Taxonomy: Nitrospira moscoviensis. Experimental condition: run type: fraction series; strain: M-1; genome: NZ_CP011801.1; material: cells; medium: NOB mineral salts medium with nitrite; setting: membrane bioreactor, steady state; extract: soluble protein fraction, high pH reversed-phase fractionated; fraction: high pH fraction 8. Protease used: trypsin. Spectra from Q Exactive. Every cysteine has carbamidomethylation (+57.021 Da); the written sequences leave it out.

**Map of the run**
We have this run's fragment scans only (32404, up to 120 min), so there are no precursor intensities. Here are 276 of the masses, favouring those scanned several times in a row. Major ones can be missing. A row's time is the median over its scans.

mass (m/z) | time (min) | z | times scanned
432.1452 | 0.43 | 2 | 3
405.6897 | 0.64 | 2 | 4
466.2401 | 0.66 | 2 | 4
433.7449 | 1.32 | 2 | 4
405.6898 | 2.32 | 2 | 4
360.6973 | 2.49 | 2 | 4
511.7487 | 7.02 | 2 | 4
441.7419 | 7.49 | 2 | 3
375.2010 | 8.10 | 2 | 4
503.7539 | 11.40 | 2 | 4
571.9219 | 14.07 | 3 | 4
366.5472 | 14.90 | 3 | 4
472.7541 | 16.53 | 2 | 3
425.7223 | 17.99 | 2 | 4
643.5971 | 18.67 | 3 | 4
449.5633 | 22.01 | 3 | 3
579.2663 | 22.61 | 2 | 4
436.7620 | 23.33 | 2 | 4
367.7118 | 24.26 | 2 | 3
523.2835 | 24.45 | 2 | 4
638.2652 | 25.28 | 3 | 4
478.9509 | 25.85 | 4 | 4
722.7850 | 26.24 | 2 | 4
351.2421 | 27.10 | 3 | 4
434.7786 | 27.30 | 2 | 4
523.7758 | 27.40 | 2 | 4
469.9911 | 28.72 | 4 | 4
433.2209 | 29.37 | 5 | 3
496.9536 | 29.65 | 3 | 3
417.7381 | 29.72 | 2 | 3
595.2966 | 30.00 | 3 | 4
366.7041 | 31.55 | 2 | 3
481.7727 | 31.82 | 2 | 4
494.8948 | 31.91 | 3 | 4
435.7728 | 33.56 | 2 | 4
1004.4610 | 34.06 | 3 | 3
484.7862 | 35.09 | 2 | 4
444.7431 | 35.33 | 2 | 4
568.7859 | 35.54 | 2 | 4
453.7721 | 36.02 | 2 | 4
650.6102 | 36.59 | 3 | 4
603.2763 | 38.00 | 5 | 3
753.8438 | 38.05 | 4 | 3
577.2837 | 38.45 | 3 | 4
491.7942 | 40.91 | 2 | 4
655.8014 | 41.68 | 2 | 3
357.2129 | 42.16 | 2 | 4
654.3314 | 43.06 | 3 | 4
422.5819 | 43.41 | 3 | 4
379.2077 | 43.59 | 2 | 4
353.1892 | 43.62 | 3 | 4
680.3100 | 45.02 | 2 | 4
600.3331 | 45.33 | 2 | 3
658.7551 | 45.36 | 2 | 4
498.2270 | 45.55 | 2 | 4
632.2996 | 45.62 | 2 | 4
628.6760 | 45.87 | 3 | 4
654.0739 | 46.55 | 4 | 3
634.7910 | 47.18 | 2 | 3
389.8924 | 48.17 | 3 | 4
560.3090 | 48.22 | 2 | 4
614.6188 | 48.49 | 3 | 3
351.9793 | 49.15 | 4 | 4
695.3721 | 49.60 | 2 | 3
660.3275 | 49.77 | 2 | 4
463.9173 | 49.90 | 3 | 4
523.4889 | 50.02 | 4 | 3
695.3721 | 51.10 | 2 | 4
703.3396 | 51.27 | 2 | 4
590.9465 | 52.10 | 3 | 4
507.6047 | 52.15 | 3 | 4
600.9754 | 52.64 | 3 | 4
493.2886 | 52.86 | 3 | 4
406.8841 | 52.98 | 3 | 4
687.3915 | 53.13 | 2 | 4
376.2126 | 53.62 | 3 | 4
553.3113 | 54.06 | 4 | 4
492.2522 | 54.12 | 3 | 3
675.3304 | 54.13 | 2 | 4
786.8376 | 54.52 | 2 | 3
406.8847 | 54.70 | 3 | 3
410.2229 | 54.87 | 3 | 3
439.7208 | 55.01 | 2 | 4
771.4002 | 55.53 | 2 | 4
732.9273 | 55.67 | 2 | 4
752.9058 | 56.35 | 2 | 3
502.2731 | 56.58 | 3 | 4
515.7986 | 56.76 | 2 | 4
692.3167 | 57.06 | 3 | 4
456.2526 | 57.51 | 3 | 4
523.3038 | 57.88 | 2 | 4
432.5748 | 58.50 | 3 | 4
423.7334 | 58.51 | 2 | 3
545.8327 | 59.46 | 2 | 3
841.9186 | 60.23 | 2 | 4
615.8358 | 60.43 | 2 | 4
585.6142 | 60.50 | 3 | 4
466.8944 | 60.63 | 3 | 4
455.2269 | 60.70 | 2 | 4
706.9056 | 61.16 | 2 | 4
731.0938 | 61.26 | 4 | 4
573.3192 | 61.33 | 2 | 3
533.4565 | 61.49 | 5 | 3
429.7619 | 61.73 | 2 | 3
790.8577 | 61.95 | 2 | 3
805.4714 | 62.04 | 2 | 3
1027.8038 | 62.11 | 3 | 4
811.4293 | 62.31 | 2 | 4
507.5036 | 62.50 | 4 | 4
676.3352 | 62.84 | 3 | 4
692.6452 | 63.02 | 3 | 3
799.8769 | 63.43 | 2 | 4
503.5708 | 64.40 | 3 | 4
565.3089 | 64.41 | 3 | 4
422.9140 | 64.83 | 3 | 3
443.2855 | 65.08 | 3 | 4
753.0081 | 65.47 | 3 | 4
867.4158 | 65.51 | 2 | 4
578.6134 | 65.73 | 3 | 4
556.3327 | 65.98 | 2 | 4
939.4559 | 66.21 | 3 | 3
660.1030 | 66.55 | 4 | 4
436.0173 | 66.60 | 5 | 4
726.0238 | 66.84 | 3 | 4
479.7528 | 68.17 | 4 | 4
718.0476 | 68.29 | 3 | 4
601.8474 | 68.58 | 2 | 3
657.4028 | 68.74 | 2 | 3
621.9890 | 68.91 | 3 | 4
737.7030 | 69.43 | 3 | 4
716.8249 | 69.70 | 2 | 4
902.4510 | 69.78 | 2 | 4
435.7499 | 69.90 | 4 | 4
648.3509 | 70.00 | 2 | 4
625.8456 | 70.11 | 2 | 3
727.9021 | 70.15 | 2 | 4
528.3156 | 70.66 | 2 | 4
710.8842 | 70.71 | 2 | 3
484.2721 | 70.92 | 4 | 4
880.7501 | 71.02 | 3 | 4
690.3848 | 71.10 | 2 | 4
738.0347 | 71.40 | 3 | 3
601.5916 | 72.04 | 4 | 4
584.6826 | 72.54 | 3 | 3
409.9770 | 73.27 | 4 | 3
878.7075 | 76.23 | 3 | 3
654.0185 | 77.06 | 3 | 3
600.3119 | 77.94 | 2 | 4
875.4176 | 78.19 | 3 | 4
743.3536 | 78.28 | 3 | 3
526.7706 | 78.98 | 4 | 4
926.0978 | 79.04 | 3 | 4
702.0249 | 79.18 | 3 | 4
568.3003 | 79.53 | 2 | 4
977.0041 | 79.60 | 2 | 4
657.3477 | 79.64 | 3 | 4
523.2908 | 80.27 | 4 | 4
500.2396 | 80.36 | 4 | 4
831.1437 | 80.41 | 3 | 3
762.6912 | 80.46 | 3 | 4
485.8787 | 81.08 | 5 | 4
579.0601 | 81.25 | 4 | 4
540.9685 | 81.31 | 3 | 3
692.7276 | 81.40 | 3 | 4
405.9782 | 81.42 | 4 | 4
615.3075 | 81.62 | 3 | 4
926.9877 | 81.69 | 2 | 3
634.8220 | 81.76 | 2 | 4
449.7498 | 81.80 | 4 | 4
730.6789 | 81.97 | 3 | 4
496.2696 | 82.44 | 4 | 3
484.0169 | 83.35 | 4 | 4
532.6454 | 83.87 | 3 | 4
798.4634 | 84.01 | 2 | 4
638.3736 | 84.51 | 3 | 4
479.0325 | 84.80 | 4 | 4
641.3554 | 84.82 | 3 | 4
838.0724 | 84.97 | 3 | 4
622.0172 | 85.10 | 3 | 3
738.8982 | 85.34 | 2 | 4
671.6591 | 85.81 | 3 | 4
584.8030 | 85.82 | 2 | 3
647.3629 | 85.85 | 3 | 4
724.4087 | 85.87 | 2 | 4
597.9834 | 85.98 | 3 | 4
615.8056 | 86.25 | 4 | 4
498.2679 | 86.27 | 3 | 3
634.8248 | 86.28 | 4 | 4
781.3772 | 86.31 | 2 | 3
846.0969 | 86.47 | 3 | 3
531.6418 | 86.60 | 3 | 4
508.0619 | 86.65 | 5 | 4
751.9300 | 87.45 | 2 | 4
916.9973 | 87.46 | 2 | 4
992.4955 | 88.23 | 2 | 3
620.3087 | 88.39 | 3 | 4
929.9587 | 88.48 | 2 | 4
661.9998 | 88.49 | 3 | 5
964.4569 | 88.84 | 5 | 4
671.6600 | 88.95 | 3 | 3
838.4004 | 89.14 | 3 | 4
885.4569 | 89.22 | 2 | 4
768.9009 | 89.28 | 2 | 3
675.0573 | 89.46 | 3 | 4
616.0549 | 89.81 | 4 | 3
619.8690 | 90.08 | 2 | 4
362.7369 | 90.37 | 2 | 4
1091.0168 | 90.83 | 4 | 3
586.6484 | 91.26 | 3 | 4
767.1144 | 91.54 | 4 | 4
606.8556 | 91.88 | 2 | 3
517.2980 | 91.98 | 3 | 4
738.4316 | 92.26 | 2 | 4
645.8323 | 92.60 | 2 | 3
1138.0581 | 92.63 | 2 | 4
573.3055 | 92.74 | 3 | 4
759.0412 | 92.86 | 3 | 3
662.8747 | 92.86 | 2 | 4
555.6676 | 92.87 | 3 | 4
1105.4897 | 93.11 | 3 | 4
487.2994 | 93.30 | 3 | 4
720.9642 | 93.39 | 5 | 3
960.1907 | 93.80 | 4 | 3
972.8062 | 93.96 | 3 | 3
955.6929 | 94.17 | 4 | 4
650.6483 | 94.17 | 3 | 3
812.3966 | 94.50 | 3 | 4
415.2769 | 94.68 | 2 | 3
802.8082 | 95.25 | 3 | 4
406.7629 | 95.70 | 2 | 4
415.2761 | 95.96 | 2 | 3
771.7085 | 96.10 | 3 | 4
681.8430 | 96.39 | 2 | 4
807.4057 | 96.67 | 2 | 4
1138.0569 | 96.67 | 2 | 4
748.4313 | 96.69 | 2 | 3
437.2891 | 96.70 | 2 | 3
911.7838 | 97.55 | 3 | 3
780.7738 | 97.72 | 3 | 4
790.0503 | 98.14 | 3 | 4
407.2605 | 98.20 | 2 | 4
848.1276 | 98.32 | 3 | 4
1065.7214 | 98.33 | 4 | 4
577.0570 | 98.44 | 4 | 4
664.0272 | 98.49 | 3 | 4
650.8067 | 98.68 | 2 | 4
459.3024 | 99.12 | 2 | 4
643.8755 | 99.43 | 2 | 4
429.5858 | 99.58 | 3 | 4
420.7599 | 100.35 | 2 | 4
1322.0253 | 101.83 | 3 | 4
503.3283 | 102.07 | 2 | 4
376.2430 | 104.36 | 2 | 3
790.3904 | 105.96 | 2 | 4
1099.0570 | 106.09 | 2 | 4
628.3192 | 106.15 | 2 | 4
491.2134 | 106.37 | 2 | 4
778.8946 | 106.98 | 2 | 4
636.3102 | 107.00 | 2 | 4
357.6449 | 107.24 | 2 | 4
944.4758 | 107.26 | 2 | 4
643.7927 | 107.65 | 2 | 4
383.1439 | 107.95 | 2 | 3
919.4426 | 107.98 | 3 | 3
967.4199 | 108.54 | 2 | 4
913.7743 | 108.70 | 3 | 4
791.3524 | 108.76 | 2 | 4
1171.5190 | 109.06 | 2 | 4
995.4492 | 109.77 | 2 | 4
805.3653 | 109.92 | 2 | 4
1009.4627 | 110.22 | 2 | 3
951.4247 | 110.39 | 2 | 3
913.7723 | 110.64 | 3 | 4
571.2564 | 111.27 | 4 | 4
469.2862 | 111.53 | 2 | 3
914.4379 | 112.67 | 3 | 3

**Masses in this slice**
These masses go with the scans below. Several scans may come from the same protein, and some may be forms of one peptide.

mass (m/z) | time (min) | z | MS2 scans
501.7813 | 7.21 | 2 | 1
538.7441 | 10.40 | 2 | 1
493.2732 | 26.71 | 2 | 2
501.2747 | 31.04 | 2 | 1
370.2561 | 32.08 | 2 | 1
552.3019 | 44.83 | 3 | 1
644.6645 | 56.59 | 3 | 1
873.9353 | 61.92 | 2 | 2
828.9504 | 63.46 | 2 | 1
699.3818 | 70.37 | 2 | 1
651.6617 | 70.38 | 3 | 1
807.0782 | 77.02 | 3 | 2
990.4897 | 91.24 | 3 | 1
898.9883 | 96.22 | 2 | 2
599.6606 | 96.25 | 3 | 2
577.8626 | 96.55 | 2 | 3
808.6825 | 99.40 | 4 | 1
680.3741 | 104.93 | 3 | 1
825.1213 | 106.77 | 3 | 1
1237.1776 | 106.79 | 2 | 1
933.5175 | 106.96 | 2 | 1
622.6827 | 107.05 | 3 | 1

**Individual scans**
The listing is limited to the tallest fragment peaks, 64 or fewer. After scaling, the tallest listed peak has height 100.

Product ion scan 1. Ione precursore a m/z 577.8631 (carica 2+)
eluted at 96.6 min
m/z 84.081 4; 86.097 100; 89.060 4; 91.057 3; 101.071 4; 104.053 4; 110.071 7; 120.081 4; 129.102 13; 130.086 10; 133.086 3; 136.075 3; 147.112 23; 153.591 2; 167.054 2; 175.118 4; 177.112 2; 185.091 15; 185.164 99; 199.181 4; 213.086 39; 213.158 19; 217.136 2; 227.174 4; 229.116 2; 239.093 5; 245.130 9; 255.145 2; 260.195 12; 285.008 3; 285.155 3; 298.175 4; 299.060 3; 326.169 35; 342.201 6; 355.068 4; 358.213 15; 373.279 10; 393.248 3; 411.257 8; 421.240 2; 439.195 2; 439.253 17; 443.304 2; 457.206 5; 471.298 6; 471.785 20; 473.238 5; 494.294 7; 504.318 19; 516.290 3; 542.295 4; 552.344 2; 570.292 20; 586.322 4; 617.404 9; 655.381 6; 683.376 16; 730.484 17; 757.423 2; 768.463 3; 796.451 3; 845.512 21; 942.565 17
Annotated peaks: 147.112 -> y1; 260.195 -> y2; 373.279 -> y3; 504.318 -> y4; 617.404 -> y5; 730.484 -> y6; 845.512 -> y7; 942.565 -> y8; 471.785 -> y8^2; 213.158 -> b2; 129.102 -> y1-18; 130.086 -> y1-17; 185.164 -> a2; 185.091 -> internal PD-28; 199.181 -> internal LI-28; 213.086 -> internal PD; 217.136 -> internal IM-28; 227.174 -> internal LI; 229.116 -> internal DL; 245.130 -> internal IM; 326.169 -> internal IPD; 342.201 -> internal DLI; 358.213 -> internal LIM; 439.253 -> internal IPDL; 471.298 -> internal LIML; 473.238 -> internal DLIM; 570.292 -> internal PDLIM; 683.376 -> internal PDLIML; 84.081 -> imm. K-17; 86.097 -> imm. L/I; 104.053 -> imm. M
Candidate peptides:
* VIPDLIMLLK (near certain)
Protein: HEAT repeat domain-containing protein (NITMOv2_4500, A0A0K2GJ22)

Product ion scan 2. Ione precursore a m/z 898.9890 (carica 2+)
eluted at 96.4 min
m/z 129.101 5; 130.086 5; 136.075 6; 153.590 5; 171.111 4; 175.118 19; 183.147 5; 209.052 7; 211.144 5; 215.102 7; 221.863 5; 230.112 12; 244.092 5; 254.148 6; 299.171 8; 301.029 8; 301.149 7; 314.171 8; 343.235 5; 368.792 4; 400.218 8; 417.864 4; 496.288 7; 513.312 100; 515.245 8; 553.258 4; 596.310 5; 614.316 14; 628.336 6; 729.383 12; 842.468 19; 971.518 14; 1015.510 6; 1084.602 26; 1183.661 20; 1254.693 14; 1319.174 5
Annotated peaks: 175.118 -> y1; 513.312 -> y4; 628.336 -> y5; 729.383 -> y6; 842.468 -> y7; 971.518 -> y8; 1084.602 -> y9; 1183.661 -> y10; 1254.693 -> y11; 215.102 -> b2; 314.171 -> b3; 614.316 -> b6; 496.288 -> y4-17; 596.310 -> b6-18; 171.111 -> internal AV; 183.147 -> internal PI-28; 211.144 -> internal PI; 230.112 -> internal TQ; 299.171 -> internal QAV; 301.149 -> internal TQA; 400.218 -> internal VTQA
Candidate peptides:
* VDVTQAVLEITDPIQR (near certain)
Protein: Lon protease (lon, A0A0K2GGH6)

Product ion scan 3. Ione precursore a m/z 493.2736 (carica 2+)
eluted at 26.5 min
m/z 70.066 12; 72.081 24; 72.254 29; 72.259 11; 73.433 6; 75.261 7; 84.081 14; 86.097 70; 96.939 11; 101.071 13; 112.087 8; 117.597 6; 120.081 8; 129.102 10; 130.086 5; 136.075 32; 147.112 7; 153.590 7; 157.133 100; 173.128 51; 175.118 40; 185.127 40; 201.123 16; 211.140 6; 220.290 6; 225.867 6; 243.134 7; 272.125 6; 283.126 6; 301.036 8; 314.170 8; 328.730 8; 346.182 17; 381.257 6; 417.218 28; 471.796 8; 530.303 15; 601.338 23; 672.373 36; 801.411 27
Annotated peaks: 175.118 -> y1; 346.182 -> y3; 417.218 -> y4; 530.303 -> y5; 601.338 -> y6; 672.373 -> y7; 801.411 -> y8; 185.127 -> b2; 314.170 -> b3; 157.133 -> a2; 243.134 -> internal IE; 272.125 -> internal EAA; 86.097 -> imm. L/I; 112.087 -> imm. R-17
Candidate peptides:
* AIEAALAGNR (near certain)
Protein: Lon protease (lon, A0A0K2GGH6)

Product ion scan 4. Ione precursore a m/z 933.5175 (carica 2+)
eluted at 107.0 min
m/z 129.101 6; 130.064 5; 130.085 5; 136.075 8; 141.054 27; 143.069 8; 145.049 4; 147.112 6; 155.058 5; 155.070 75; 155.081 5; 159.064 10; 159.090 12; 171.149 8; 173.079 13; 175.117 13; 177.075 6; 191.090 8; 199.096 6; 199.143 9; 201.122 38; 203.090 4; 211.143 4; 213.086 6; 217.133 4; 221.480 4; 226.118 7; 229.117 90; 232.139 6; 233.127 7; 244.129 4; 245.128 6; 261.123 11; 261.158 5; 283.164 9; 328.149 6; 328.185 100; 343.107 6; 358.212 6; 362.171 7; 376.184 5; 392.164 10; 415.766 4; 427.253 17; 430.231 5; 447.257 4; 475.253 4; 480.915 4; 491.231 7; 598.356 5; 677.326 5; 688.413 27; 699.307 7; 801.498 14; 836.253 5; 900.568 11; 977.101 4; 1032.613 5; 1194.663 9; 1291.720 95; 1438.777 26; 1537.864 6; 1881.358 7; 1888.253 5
Annotated peaks: 175.117 -> y1; 232.139 -> y2; 688.413 -> y6; 801.498 -> y7; 900.568 -> y8; 1194.663 -> y10; 1291.720 -> y11; 1438.777 -> y12; 1537.864 -> y13; 229.117 -> b2; 328.185 -> b3; 427.253 -> b4; 201.122 -> a2; 171.149 -> internal VV-28; 199.143 -> internal VV; 211.143 -> internal LP; 217.133 -> internal FP-28; 233.127 -> internal PY-28; 245.128 -> internal FP; 261.123 -> internal PY; 261.158 -> internal LF; 358.212 -> internal PLF; 392.164 -> internal PYM; 491.231 -> internal PYMV; 136.075 -> imm. Y
Candidate peptides:
* DIVVFPYMVLPLFVGR selected as M+1 (near certain)
Protein: Lon protease (lon, A0A0K2GGH6)

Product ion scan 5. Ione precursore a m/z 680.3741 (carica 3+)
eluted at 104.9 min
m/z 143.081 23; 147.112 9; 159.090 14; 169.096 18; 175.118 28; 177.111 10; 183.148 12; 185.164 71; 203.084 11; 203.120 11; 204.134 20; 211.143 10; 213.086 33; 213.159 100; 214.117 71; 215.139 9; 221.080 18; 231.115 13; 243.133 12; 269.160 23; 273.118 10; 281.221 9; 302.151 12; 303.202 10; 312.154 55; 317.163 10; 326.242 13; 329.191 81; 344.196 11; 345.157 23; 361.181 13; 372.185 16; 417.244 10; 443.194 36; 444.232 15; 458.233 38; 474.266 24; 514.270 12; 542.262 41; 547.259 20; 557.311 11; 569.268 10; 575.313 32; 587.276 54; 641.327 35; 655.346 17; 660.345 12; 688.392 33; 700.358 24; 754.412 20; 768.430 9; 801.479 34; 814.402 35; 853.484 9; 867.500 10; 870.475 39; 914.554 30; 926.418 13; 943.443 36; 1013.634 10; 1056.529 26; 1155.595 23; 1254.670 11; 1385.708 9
Annotated peaks: 175.118 -> y1; 329.191 -> y3; 458.233 -> y4; 587.276 -> y5; 700.358 -> y6; 814.402 -> y7; 943.443 -> y8; 1056.529 -> y9; 1155.595 -> y10; 1254.670 -> y11; 213.159 -> b2; 326.242 -> b3; 569.268 -> y5-18; 926.418 -> y8-17; 185.164 -> a2; 312.154 -> internal PDV
Candidate peptides:
* VLIPDVM(+15.99)VVIENLEEPGR selected as M+1 (very likely)
Protein: Lon protease (lon, A0A0K2GGH6)

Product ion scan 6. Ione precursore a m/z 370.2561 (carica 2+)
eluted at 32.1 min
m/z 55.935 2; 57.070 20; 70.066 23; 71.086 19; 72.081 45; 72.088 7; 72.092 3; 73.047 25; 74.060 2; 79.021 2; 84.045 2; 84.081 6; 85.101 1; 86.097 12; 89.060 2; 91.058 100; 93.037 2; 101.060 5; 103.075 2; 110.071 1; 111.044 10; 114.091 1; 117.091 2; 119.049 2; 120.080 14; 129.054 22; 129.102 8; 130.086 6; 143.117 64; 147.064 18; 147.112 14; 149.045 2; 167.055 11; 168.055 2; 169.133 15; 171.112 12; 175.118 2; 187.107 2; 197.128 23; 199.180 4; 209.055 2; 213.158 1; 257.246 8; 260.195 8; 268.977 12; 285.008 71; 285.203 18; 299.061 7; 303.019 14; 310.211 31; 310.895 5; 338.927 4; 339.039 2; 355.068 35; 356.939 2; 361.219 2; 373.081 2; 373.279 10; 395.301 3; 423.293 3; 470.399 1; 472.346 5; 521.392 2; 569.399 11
Annotated peaks: 147.112 -> y1; 260.195 -> y2; 373.279 -> y3; 472.346 -> y4; 569.399 -> y5; 285.203 -> y5^2; 171.112 -> b2; 129.102 -> y1-18; 130.086 -> y1-17; 143.117 -> a2; 310.211 -> internal PVL; 423.293 -> internal PVLI; 70.066 -> imm. P; 72.081 -> imm. V; 84.081 -> imm. K-17; 86.097 -> imm. L/I
Candidate peptides:
* AVPVLIK (near certain)
Protein: HEAT repeat domain-containing protein (NITMOv2_4500, A0A0K2GJ22)

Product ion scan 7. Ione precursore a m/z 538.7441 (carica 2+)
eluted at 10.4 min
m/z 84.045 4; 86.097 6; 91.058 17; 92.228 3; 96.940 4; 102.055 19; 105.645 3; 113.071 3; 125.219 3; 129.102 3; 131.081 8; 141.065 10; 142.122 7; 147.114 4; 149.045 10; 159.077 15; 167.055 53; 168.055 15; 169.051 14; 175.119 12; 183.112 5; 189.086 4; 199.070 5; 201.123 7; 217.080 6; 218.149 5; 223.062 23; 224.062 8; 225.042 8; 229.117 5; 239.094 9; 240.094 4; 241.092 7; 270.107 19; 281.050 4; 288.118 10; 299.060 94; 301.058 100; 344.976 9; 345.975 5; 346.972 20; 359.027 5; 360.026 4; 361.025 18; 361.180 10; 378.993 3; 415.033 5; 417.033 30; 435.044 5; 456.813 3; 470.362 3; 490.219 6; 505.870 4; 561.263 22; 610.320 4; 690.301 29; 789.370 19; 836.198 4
Annotated peaks: 175.119 -> y1; 361.180 -> y3; 490.219 -> y4; 561.263 -> y5; 690.301 -> y6; 789.370 -> y7; 159.077 -> b2; 288.118 -> b3; 141.065 -> b2-18; 270.107 -> b3-18; 131.081 -> a2; 84.045 -> imm. E-18; 102.055 -> imm. E
Candidate peptides:
* ASEVEAEGER (near certain)
Protein: HEAT repeat domain-containing protein (NITMOv2_4500, A0A0K2GJ22)

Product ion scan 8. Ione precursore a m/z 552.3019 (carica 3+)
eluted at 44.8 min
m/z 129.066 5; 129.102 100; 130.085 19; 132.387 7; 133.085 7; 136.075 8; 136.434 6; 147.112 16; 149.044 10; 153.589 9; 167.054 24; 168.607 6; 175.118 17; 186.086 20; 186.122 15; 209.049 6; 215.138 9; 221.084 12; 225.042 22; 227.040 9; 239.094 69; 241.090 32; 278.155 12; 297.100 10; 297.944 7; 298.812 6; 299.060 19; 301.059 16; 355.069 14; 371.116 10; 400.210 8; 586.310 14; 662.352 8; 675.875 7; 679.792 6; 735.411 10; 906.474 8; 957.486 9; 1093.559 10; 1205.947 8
Annotated peaks: 147.112 -> y1; 278.155 -> y2; 662.352 -> y6; 400.210 -> y7^2; 957.486 -> y9; 586.310 -> y11^2; 186.122 -> b2; 129.102 -> y1-18; 130.085 -> y1-17
Candidate peptides:
* GKGQLTLTGHLGDVMK (very likely)
Protein: Lon protease (lon, A0A0K2GGH6)

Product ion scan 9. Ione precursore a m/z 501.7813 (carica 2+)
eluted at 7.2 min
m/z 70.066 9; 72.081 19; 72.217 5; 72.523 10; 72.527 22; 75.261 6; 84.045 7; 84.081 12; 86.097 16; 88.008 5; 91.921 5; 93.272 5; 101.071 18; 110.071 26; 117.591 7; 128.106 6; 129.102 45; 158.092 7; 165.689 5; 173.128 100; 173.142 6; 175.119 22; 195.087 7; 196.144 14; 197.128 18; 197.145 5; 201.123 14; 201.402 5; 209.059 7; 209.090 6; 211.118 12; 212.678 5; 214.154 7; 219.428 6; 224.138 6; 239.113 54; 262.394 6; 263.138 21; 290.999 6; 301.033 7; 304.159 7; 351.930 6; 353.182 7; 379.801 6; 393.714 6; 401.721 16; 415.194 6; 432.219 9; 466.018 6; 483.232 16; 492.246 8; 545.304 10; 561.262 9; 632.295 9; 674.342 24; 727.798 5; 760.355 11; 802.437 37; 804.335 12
Annotated peaks: 175.119 -> y1; 304.159 -> y2; 545.304 -> y4; 674.342 -> y5; 802.437 -> y6; 401.721 -> y6^2; 201.123 -> b2; 158.092 -> y1-17; 173.128 -> a2; 72.081 -> imm. V; 84.045 -> imm. E-18; 84.081 -> imm. K-17; 86.097 -> imm. L/I; 101.071 -> imm. Q
Candidate peptides:
* TVKEQIER (near certain)
Protein: Lon protease (lon, A0A0K2GGH6)

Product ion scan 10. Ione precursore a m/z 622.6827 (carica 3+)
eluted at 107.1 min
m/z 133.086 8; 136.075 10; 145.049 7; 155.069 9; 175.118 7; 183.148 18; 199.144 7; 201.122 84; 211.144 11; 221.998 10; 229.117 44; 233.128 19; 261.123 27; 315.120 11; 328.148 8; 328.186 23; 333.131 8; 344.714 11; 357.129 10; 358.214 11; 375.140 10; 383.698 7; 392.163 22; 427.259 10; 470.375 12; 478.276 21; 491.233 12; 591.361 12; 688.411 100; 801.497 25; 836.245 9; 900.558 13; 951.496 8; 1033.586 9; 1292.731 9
Annotated peaks: 175.118 -> y1; 478.276 -> y4; 591.361 -> y5; 688.411 -> y6; 344.714 -> y6^2; 801.497 -> y7; 900.558 -> y8; 229.117 -> b2; 328.186 -> b3; 427.259 -> b4; 201.122 -> a2; 183.148 -> internal LP-28; 199.144 -> internal VV; 211.144 -> internal LP; 233.128 -> internal PY-28; 261.123 -> internal PY; 358.214 -> internal PLF; 392.163 -> internal PYM; 491.233 -> internal PYMV; 136.075 -> imm. Y
Candidate peptides:
* DIVVFPYMVLPLFVGR selected as M+1 (near certain)
Protein: Lon protease (lon, A0A0K2GGH6)

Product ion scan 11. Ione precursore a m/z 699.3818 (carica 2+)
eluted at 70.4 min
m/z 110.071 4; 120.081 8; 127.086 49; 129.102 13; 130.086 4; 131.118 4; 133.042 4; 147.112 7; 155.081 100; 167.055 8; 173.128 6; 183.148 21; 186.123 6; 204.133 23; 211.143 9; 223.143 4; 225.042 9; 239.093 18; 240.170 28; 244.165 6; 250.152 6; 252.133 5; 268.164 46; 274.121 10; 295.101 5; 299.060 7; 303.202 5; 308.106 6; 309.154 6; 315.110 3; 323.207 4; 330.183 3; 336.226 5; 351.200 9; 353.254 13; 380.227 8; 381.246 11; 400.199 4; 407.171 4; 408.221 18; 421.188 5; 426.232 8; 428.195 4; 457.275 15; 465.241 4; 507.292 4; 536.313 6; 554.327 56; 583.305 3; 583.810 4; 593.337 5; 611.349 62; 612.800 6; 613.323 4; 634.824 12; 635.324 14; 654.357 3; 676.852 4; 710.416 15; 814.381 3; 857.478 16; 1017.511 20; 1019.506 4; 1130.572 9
Annotated peaks: 147.112 -> y1; 204.133 -> y2; 303.202 -> y3; 457.275 -> y5; 554.327 -> y6; 611.349 -> y7; 710.416 -> y8; 857.478 -> y9; 1017.511 -> y10; 155.081 -> b2; 268.164 -> b3; 381.246 -> b4; 129.102 -> y1-18; 130.086 -> y1-17; 186.123 -> y2-18; 250.152 -> b3-18; 127.086 -> a2; 240.170 -> a3; 353.254 -> a4; 183.148 -> internal PI-28; 211.143 -> internal PI; 252.133 -> internal GPP; 274.121 -> internal LC; 308.106 -> internal CF; 309.154 -> internal GPPG; 351.200 -> internal VGPP; 407.171 -> internal CFV; 408.221 -> internal PPGVG; 421.188 -> internal LCF; 120.081 -> imm. F; 133.042 -> imm. C(cam)
Candidate peptides:
* GPILCFVGPPGVGK (near certain)
Protein: Lon protease (lon, A0A0K2GGH6)

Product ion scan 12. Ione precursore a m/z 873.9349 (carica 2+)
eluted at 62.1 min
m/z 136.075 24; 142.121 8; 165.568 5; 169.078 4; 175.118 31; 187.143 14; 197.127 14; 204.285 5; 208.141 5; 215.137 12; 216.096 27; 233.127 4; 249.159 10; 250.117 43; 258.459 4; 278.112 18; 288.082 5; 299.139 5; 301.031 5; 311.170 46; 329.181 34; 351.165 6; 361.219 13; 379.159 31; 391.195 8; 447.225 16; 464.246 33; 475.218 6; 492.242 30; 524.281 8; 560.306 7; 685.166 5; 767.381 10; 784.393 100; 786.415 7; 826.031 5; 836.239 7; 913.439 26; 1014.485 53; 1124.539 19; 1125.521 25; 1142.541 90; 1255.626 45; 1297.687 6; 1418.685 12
Annotated peaks: 175.118 -> y1; 361.219 -> y3; 524.281 -> y4; 784.393 -> y6; 913.439 -> y7; 1014.485 -> y8; 1142.541 -> y9; 1255.626 -> y10; 1418.685 -> y11; 215.137 -> b2; 329.181 -> b3; 492.242 -> b4; 1124.539 -> y9-18; 1125.521 -> y9-17; 197.127 -> b2-18; 311.170 -> b3-18; 475.218 -> b4-17; 187.143 -> a2; 464.246 -> a4; 216.096 -> internal TN; 250.117 -> internal NY-28; 278.112 -> internal NY; 379.159 -> internal TNY; 391.195 -> internal NYI; 136.075 -> imm. Y
Candidate peptides:
* ITNYIQTEPYYSVR (near certain)
Protein: Lon protease (lon, A0A0K2GGH6)

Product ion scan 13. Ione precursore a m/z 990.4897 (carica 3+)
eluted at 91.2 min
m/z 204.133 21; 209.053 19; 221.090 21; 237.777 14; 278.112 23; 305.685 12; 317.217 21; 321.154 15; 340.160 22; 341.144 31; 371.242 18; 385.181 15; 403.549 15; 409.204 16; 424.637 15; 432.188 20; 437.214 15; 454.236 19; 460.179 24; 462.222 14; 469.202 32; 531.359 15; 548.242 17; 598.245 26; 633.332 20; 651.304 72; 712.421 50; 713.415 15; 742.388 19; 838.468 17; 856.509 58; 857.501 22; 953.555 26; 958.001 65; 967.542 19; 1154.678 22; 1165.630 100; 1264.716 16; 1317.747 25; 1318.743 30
Annotated peaks: 371.242 -> y3; 712.421 -> y6; 953.555 -> y8; 1165.630 -> y10; 1264.716 -> y11; 958.001 -> y17^2; 340.160 -> internal PQN; 341.144 -> internal PNE; 437.214 -> internal PPQN; 469.202 -> internal PNEQ; 598.245 -> internal PNEQE
Candidate peptides:
* TDPNEQEIQPPQNVDVPDQLPMLPVR (toss-up)
Protein: Lon protease (lon, A0A0K2GGH6), if the peptide is right
Apparently also in the isolation window: YGGAQALYGIQPDLTILGK [z=2] - 204.133 -> y2; 221.090 -> b2; 278.112 -> b3; 317.217 -> y3; 548.242 -> b6; 856.509 -> y8; 1154.678 -> y11; 1317.747 -> y12

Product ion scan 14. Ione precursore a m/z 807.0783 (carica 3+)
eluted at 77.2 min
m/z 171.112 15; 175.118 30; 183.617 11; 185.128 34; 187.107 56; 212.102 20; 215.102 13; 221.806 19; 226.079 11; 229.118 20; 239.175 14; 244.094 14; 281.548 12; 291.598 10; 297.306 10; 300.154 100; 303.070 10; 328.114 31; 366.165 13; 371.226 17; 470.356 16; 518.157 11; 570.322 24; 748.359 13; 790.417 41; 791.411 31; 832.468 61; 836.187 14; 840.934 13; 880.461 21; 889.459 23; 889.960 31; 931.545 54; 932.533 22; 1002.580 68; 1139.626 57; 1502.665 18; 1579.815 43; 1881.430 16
Annotated peaks: 175.118 -> y1; 832.468 -> y8; 931.545 -> y9; 1002.580 -> y10; 1139.626 -> y11; 570.322 -> y11^2; 1579.815 -> y15; 790.417 -> y15^2; 840.934 -> y16^2; 889.459 -> y17^2; 185.128 -> b2; 300.154 -> b3; 880.461 -> y17-18^2; 171.112 -> internal AV; 187.107 -> internal DV-28; 212.102 -> internal NP; 215.102 -> internal DV; 226.079 -> internal EN-18; 229.118 -> internal LD; 244.094 -> internal EN; 328.114 -> internal PDD; 371.226 -> internal TVGI; 889.960 -> y17^2 iso1
Candidate peptides:
* ALDVENPTPDDIHAVGTVGIVMR (very likely)
Protein: Lon protease (lon, A0A0K2GGH6)

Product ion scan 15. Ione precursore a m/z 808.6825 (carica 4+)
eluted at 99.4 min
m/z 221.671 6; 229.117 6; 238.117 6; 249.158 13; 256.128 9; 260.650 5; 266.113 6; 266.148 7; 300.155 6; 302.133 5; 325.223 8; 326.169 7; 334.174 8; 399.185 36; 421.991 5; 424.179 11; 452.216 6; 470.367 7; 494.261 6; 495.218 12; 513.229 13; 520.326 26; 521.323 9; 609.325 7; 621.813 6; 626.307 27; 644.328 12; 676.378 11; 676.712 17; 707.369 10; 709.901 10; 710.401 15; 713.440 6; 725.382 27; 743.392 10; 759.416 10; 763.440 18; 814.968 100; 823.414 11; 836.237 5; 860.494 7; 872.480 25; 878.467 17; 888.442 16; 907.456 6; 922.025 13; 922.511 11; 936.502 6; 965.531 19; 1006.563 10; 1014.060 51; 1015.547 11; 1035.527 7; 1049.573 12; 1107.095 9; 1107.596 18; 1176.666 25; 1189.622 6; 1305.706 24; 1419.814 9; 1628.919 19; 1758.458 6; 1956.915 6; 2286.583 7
Annotated peaks: 520.326 -> y4; 763.440 -> y6; 878.467 -> y7; 1006.563 -> y8; 1176.666 -> y10; 1305.706 -> y11; 709.901 -> y12^2; 1628.919 -> y14; 814.968 -> y14^2; 872.480 -> y15^2; 922.025 -> y16^2; 965.531 -> y17^2; 1014.060 -> y18^2; 676.378 -> y18^3; 1107.095 -> y20^2; 302.133 -> b3; 644.328 -> b7; 743.392 -> b8; 513.229 -> b6-18; 626.307 -> b7-18; 725.382 -> b8-18; 888.442 -> b9-18; 300.155 -> internal IGE; 326.169 -> internal DPL; 334.174 -> internal YIG; 399.185 -> internal PSVD; 609.325 -> internal PSVDPL; 676.712 -> y18^3 iso1; 710.401 -> y12^2 iso1; 1107.596 -> y20^2 iso1
Candidate peptides:
* ETAGTALVYIGEPSVDPLIEGLKDKDFVVR (near certain)
Protein: HEAT repeat domain-containing protein (NITMOv2_4500, A0A0K2GJ22)

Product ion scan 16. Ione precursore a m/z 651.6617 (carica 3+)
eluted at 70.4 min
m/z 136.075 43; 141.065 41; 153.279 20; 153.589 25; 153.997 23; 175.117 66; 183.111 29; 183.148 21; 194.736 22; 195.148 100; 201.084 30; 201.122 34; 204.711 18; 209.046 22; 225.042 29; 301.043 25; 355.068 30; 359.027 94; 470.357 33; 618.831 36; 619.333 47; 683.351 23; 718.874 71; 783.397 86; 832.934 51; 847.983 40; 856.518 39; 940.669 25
Annotated peaks: 175.117 -> y1; 618.831 -> y11^2; 683.351 -> y12^2; 718.874 -> y13^2; 783.397 -> y14^2; 832.934 -> y15^2; 141.065 -> b2-18; 136.075 -> imm. Y; 619.333 -> y11^2 iso1
Candidate peptides:
* ASEVEAEGERVLSYASVR selected as M+1 (very likely)
Protein: HEAT repeat domain-containing protein (NITMOv2_4500, A0A0K2GJ22)

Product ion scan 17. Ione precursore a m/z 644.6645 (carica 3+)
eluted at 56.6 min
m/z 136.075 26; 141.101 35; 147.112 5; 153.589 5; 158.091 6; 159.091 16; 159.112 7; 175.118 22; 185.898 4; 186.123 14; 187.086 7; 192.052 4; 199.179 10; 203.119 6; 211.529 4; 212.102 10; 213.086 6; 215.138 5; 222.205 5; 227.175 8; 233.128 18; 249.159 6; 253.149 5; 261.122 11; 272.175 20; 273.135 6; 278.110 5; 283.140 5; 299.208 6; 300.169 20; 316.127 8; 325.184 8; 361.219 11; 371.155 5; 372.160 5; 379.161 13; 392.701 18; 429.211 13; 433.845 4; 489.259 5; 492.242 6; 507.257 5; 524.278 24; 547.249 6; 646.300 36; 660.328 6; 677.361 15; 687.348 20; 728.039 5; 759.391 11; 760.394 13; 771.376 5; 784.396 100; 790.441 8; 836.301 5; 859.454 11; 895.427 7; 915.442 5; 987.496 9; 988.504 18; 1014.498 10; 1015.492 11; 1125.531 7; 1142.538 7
Compared with scan 12, this peptide measures about 185.12 Da heavier. The peaks in common include that scan's y1, y3, y4, y6, y8 and y9. Moved by the same mass: scan 12's b4 to 677.361 (b6 here).
Annotated peaks: 175.118 -> y1; 361.219 -> y3; 524.278 -> y4; 687.348 -> y5; 784.396 -> y6; 392.701 -> y6^2; 1014.498 -> y8; 1142.538 -> y9; 186.123 -> b2; 299.208 -> b3; 677.361 -> b6; 790.441 -> b7; 158.091 -> y1-17; 507.257 -> y4-17; 895.427 -> y7-18; 1125.531 -> y9-17; 141.101 -> b3-18^2; 660.328 -> b6-17; 215.138 -> internal IT; 233.128 -> internal PY-28; 261.122 -> internal PY; 278.110 -> internal NY; 379.161 -> internal TNY; 492.242 -> internal ITNY; 136.075 -> imm. Y; 1015.492 -> y8 iso1
Candidate peptides:
* GKITNYIQTEPYYSVR (near certain)
Protein: Lon protease (lon, A0A0K2GGH6)

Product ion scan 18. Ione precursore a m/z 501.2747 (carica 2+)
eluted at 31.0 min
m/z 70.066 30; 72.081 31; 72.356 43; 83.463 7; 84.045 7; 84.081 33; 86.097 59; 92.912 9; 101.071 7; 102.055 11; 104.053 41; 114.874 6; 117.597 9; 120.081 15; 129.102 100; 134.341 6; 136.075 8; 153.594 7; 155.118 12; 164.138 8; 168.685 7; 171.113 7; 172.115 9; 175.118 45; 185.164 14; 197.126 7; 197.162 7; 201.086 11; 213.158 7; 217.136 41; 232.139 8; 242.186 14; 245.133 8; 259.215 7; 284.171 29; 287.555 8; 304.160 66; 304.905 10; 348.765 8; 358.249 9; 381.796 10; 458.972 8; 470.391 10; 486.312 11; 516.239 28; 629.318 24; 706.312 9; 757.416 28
Annotated peaks: 175.118 -> y1; 304.160 -> y2; 516.239 -> y4; 629.318 -> y5; 757.416 -> y6; 245.133 -> b2; 486.312 -> b4; 217.136 -> a2; 242.186 -> internal LK; 70.066 -> imm. P; 84.045 -> imm. E-18; 84.081 -> imm. K-17; 86.097 -> imm. L/I; 102.055 -> imm. E; 104.053 -> imm. M
Candidate peptides:
* MLKLPDER (near certain)
Protein: Lon protease (lon, A0A0K2GGH6)

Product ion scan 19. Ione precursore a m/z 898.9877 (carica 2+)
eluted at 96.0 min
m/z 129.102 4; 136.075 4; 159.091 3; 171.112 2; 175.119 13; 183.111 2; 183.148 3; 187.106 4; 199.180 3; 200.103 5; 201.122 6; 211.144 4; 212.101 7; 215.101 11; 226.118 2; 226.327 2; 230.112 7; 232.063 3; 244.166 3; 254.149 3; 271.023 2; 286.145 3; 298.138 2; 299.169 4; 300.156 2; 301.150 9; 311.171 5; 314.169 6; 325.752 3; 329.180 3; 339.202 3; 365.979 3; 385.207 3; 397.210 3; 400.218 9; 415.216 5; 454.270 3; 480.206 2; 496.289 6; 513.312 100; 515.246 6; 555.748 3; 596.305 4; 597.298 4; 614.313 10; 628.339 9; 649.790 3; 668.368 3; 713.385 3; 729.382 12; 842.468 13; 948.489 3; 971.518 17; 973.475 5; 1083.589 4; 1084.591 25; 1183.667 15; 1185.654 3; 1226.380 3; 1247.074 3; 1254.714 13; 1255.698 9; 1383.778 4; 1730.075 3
The same precursor as scan 2 and at about the same time. Shared peaks include that scan's y4, y5, y6, y7, y8, y9, y10 and y11.
Annotated peaks: 175.119 -> y1; 513.312 -> y4; 628.339 -> y5; 729.382 -> y6; 842.468 -> y7; 971.518 -> y8; 1084.591 -> y9; 1183.667 -> y10; 1254.714 -> y11; 215.101 -> b2; 314.169 -> b3; 415.216 -> b4; 614.313 -> b6; 713.385 -> b7; 496.289 -> y4-17; 397.210 -> b4-18; 596.305 -> b6-18; 597.298 -> b6-17; 187.106 -> a2; 171.112 -> internal AV; 183.111 -> internal VT-18; 183.148 -> internal PI-28; 200.103 -> internal QA; 201.122 -> internal VT; 211.144 -> internal PI; 212.101 -> internal TQ-18; 230.112 -> internal TQ; 299.169 -> internal QAV; 301.150 -> internal TQA; 311.171 -> internal VTQ-18; 329.180 -> internal VTQ; 339.202 -> internal PIQ; 400.218 -> internal VTQA
Candidate peptides:
* VDVTQAVLEITDPIQR (near certain)
Protein: Lon protease (lon, A0A0K2GGH6)

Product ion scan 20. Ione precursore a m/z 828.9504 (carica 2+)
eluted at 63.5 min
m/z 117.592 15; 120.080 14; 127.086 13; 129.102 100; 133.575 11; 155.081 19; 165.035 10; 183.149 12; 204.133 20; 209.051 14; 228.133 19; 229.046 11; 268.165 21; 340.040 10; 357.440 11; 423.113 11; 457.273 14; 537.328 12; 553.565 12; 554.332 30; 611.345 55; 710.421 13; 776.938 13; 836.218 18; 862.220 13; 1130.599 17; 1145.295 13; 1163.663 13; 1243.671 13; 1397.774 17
Against scan 11, this peptide measures about 259.14 Da heavier. Recurring here: that scan's y2, y5, y6, y7 and y8.
Annotated peaks: 204.133 -> y2; 457.273 -> y5; 554.332 -> y6; 611.345 -> y7; 710.421 -> y8; 1130.599 -> y11; 1243.671 -> y12; 1397.774 -> y14; 129.102 -> y1-18; 268.165 -> internal GPI; 120.080 -> imm. F
Candidate peptides:
* MKGPILCFVGPPGVGK (near certain)
Protein: Lon protease (lon, A0A0K2GGH6)

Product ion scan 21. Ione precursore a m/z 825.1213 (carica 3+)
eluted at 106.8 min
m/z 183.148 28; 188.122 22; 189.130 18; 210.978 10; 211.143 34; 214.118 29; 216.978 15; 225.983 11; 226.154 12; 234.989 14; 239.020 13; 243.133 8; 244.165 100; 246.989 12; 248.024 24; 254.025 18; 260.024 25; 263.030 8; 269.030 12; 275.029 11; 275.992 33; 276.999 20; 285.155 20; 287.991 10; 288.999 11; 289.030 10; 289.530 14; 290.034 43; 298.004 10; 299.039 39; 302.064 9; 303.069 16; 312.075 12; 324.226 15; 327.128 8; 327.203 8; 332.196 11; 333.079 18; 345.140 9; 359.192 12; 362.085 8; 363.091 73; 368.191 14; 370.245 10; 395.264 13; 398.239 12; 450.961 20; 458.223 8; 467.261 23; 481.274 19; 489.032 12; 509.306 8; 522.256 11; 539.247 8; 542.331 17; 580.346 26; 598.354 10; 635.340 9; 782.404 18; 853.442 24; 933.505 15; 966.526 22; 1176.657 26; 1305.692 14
Annotated peaks: 244.165 -> y2; 359.192 -> y3; 522.256 -> y4; 635.340 -> y5; 782.404 -> y6; 853.442 -> y7; 966.526 -> y8; 1176.657 -> y10; 1305.692 -> y11; 214.118 -> b3; 285.155 -> b4; 398.239 -> b5; 598.354 -> b7; 226.154 -> y2-18; 481.274 -> b6-18; 580.346 -> b7-18; 370.245 -> a5; 324.226 -> internal PLI; 327.203 -> internal AAAL; 332.196 -> internal IAF; 345.140 -> internal GDTA; 395.264 -> internal PLIA; 539.247 -> internal FLYD; 542.331 -> internal PLIAF
Candidate peptides:
* AAAALTVIGDTAIEPLIAFLYDPK (near certain)
Protein: HEAT repeat domain-containing protein (NITMOv2_4500, A0A0K2GJ22)

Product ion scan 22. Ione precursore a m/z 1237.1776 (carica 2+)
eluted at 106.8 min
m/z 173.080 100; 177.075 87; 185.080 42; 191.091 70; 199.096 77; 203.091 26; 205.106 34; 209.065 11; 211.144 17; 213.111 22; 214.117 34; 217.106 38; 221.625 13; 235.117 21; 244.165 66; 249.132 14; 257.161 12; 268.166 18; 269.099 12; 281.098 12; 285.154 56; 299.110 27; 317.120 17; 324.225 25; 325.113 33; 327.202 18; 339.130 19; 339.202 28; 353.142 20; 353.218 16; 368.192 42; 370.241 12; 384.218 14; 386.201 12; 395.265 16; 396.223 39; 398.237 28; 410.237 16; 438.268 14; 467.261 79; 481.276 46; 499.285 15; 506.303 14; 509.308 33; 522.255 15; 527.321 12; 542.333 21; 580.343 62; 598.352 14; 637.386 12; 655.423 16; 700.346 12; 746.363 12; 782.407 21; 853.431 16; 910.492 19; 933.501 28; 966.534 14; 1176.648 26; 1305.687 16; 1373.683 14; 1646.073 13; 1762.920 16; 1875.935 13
Same neutral mass as scan 21, in a different charge state and at about the same time. The peaks in common include scan 21's b7, y2, y4, y6, y7, y8, y10 and y11.
Annotated peaks: 244.165 -> y2; 522.255 -> y4; 782.407 -> y6; 853.431 -> y7; 966.534 -> y8; 1176.648 -> y10; 1305.687 -> y11; 1762.920 -> y16; 214.117 -> b3; 285.154 -> b4; 398.237 -> b5; 499.285 -> b6; 598.352 -> b7; 481.276 -> b6-18; 580.343 -> b7-18; 257.161 -> a4; 370.241 -> a5; 324.225 -> internal PLI; 327.202 -> internal AAAL; 395.265 -> internal PLIA; 542.333 -> internal PLIAF
Candidate peptides:
* AAAALTVIGDTAIEPLIAFLYDPK (near certain)
Protein: HEAT repeat domain-containing protein (NITMOv2_4500, A0A0K2GJ22)

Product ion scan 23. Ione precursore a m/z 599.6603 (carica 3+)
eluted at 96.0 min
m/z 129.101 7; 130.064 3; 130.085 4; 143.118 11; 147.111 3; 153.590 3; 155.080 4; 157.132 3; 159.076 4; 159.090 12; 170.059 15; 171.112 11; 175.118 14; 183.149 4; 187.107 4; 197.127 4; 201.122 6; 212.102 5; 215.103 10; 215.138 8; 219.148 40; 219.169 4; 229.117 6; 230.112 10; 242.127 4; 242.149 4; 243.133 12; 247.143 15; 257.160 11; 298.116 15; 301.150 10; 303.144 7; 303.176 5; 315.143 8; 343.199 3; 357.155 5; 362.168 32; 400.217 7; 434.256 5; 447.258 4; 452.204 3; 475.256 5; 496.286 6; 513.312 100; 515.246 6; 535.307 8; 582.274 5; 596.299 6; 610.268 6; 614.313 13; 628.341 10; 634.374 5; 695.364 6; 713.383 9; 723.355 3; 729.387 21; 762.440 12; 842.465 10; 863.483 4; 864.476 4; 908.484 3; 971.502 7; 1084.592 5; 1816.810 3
The same neutral mass as scan 19, at another charge and at about the same time. Shared peaks include scan 19's b7, y1, y4, y5, y6, y7, y8 and y9.
Annotated peaks: 175.118 -> y1; 303.176 -> y2; 513.312 -> y4; 257.160 -> y4^2; 628.341 -> y5; 729.387 -> y6; 842.465 -> y7; 971.502 -> y8; 1084.592 -> y9; 215.103 -> b2; 614.313 -> b6; 713.383 -> b7; 496.286 -> y4-17; 596.299 -> b6-18; 695.364 -> b7-18; 187.107 -> a2; 301.150 -> internal TQA
Candidate peptides:
* VDVTQAVLEITDPIQR (near certain)
Protein: Lon protease (lon, A0A0K2GGH6)
Apparently also in the isolation window: VAAGTALEAFTGAVTSSLK [z=3] - 147.111 -> y1; 171.112 -> b2; 242.149 -> b3; 400.217 -> b5; 434.256 -> y4; 535.307 -> y5; 634.374 -> y6; 863.483 -> y9

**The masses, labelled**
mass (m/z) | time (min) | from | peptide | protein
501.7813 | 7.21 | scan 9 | TVKEQIER | lon
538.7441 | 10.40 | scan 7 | ASEVEAEGER | HEAT repeat domain-containing protein (A0A0K2GJ22)
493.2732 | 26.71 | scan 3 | AIEAALAGNR | lon
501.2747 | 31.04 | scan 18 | MLKLPDER | lon
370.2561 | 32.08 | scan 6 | AVPVLIK | HEAT repeat domain-containing protein (A0A0K2GJ22)
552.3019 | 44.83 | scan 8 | GKGQLTLTGHLGDVMK | lon
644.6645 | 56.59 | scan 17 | GKITNYIQTEPYYSVR | lon
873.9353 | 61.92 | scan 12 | ITNYIQTEPYYSVR | lon
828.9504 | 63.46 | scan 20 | MKGPILCFVGPPGVGK | lon
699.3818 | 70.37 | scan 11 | GPILCFVGPPGVGK | lon
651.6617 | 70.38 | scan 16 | ASEVEAEGERVLSYASVR selected as M+1 | HEAT repeat domain-containing protein (A0A0K2GJ22)
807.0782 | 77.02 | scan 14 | ALDVENPTPDDIHAVGTVGIVMR | lon
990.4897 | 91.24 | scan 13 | TDPNEQEIQPPQNVDVPDQLPMLPVR (uncertain) | lon, if the peptide is right
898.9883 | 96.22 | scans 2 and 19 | VDVTQAVLEITDPIQR | lon
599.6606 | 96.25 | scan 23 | VDVTQAVLEITDPIQR | lon
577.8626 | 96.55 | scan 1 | VIPDLIMLLK | HEAT repeat domain-containing protein (A0A0K2GJ22)
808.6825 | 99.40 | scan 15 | ETAGTALVYIGEPSVDPLIEGLKDKDFVVR | HEAT repeat domain-containing protein (A0A0K2GJ22)
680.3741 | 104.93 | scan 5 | VLIPDVM(+15.99)VVIENLEEPGR selected as M+1 | lon
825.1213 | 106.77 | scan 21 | AAAALTVIGDTAIEPLIAFLYDPK | HEAT repeat domain-containing protein (A0A0K2GJ22)
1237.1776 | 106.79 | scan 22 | AAAALTVIGDTAIEPLIAFLYDPK | HEAT repeat domain-containing protein (A0A0K2GJ22)
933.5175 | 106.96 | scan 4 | DIVVFPYMVLPLFVGR selected as M+1 | lon
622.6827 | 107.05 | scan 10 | DIVVFPYMVLPLFVGR selected as M+1 | lon

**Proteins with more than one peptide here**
- Scans 1, 6, 7, 15, 16, 21 and 22: 6 peptides of HEAT repeat domain-containing protein (NITMOv2_4500, A0A0K2GJ22). These scans cover residues 158-164, 175-204, 337-346 and 354-395 of its 454 residues.
- Scans 2, 3, 4, 5, 8, 9, 10, 11, 12, 14, 17, 18, 19, 20 and 23: 12 peptides of Lon protease (lon, A0A0K2GGH6). These scans cover residues 28-43, 49-58, 67-97, 108-123, 145-152, 159-176, 189-204, 359-374 and 632-647 of its 835 residues. Scan 13 may belong here too.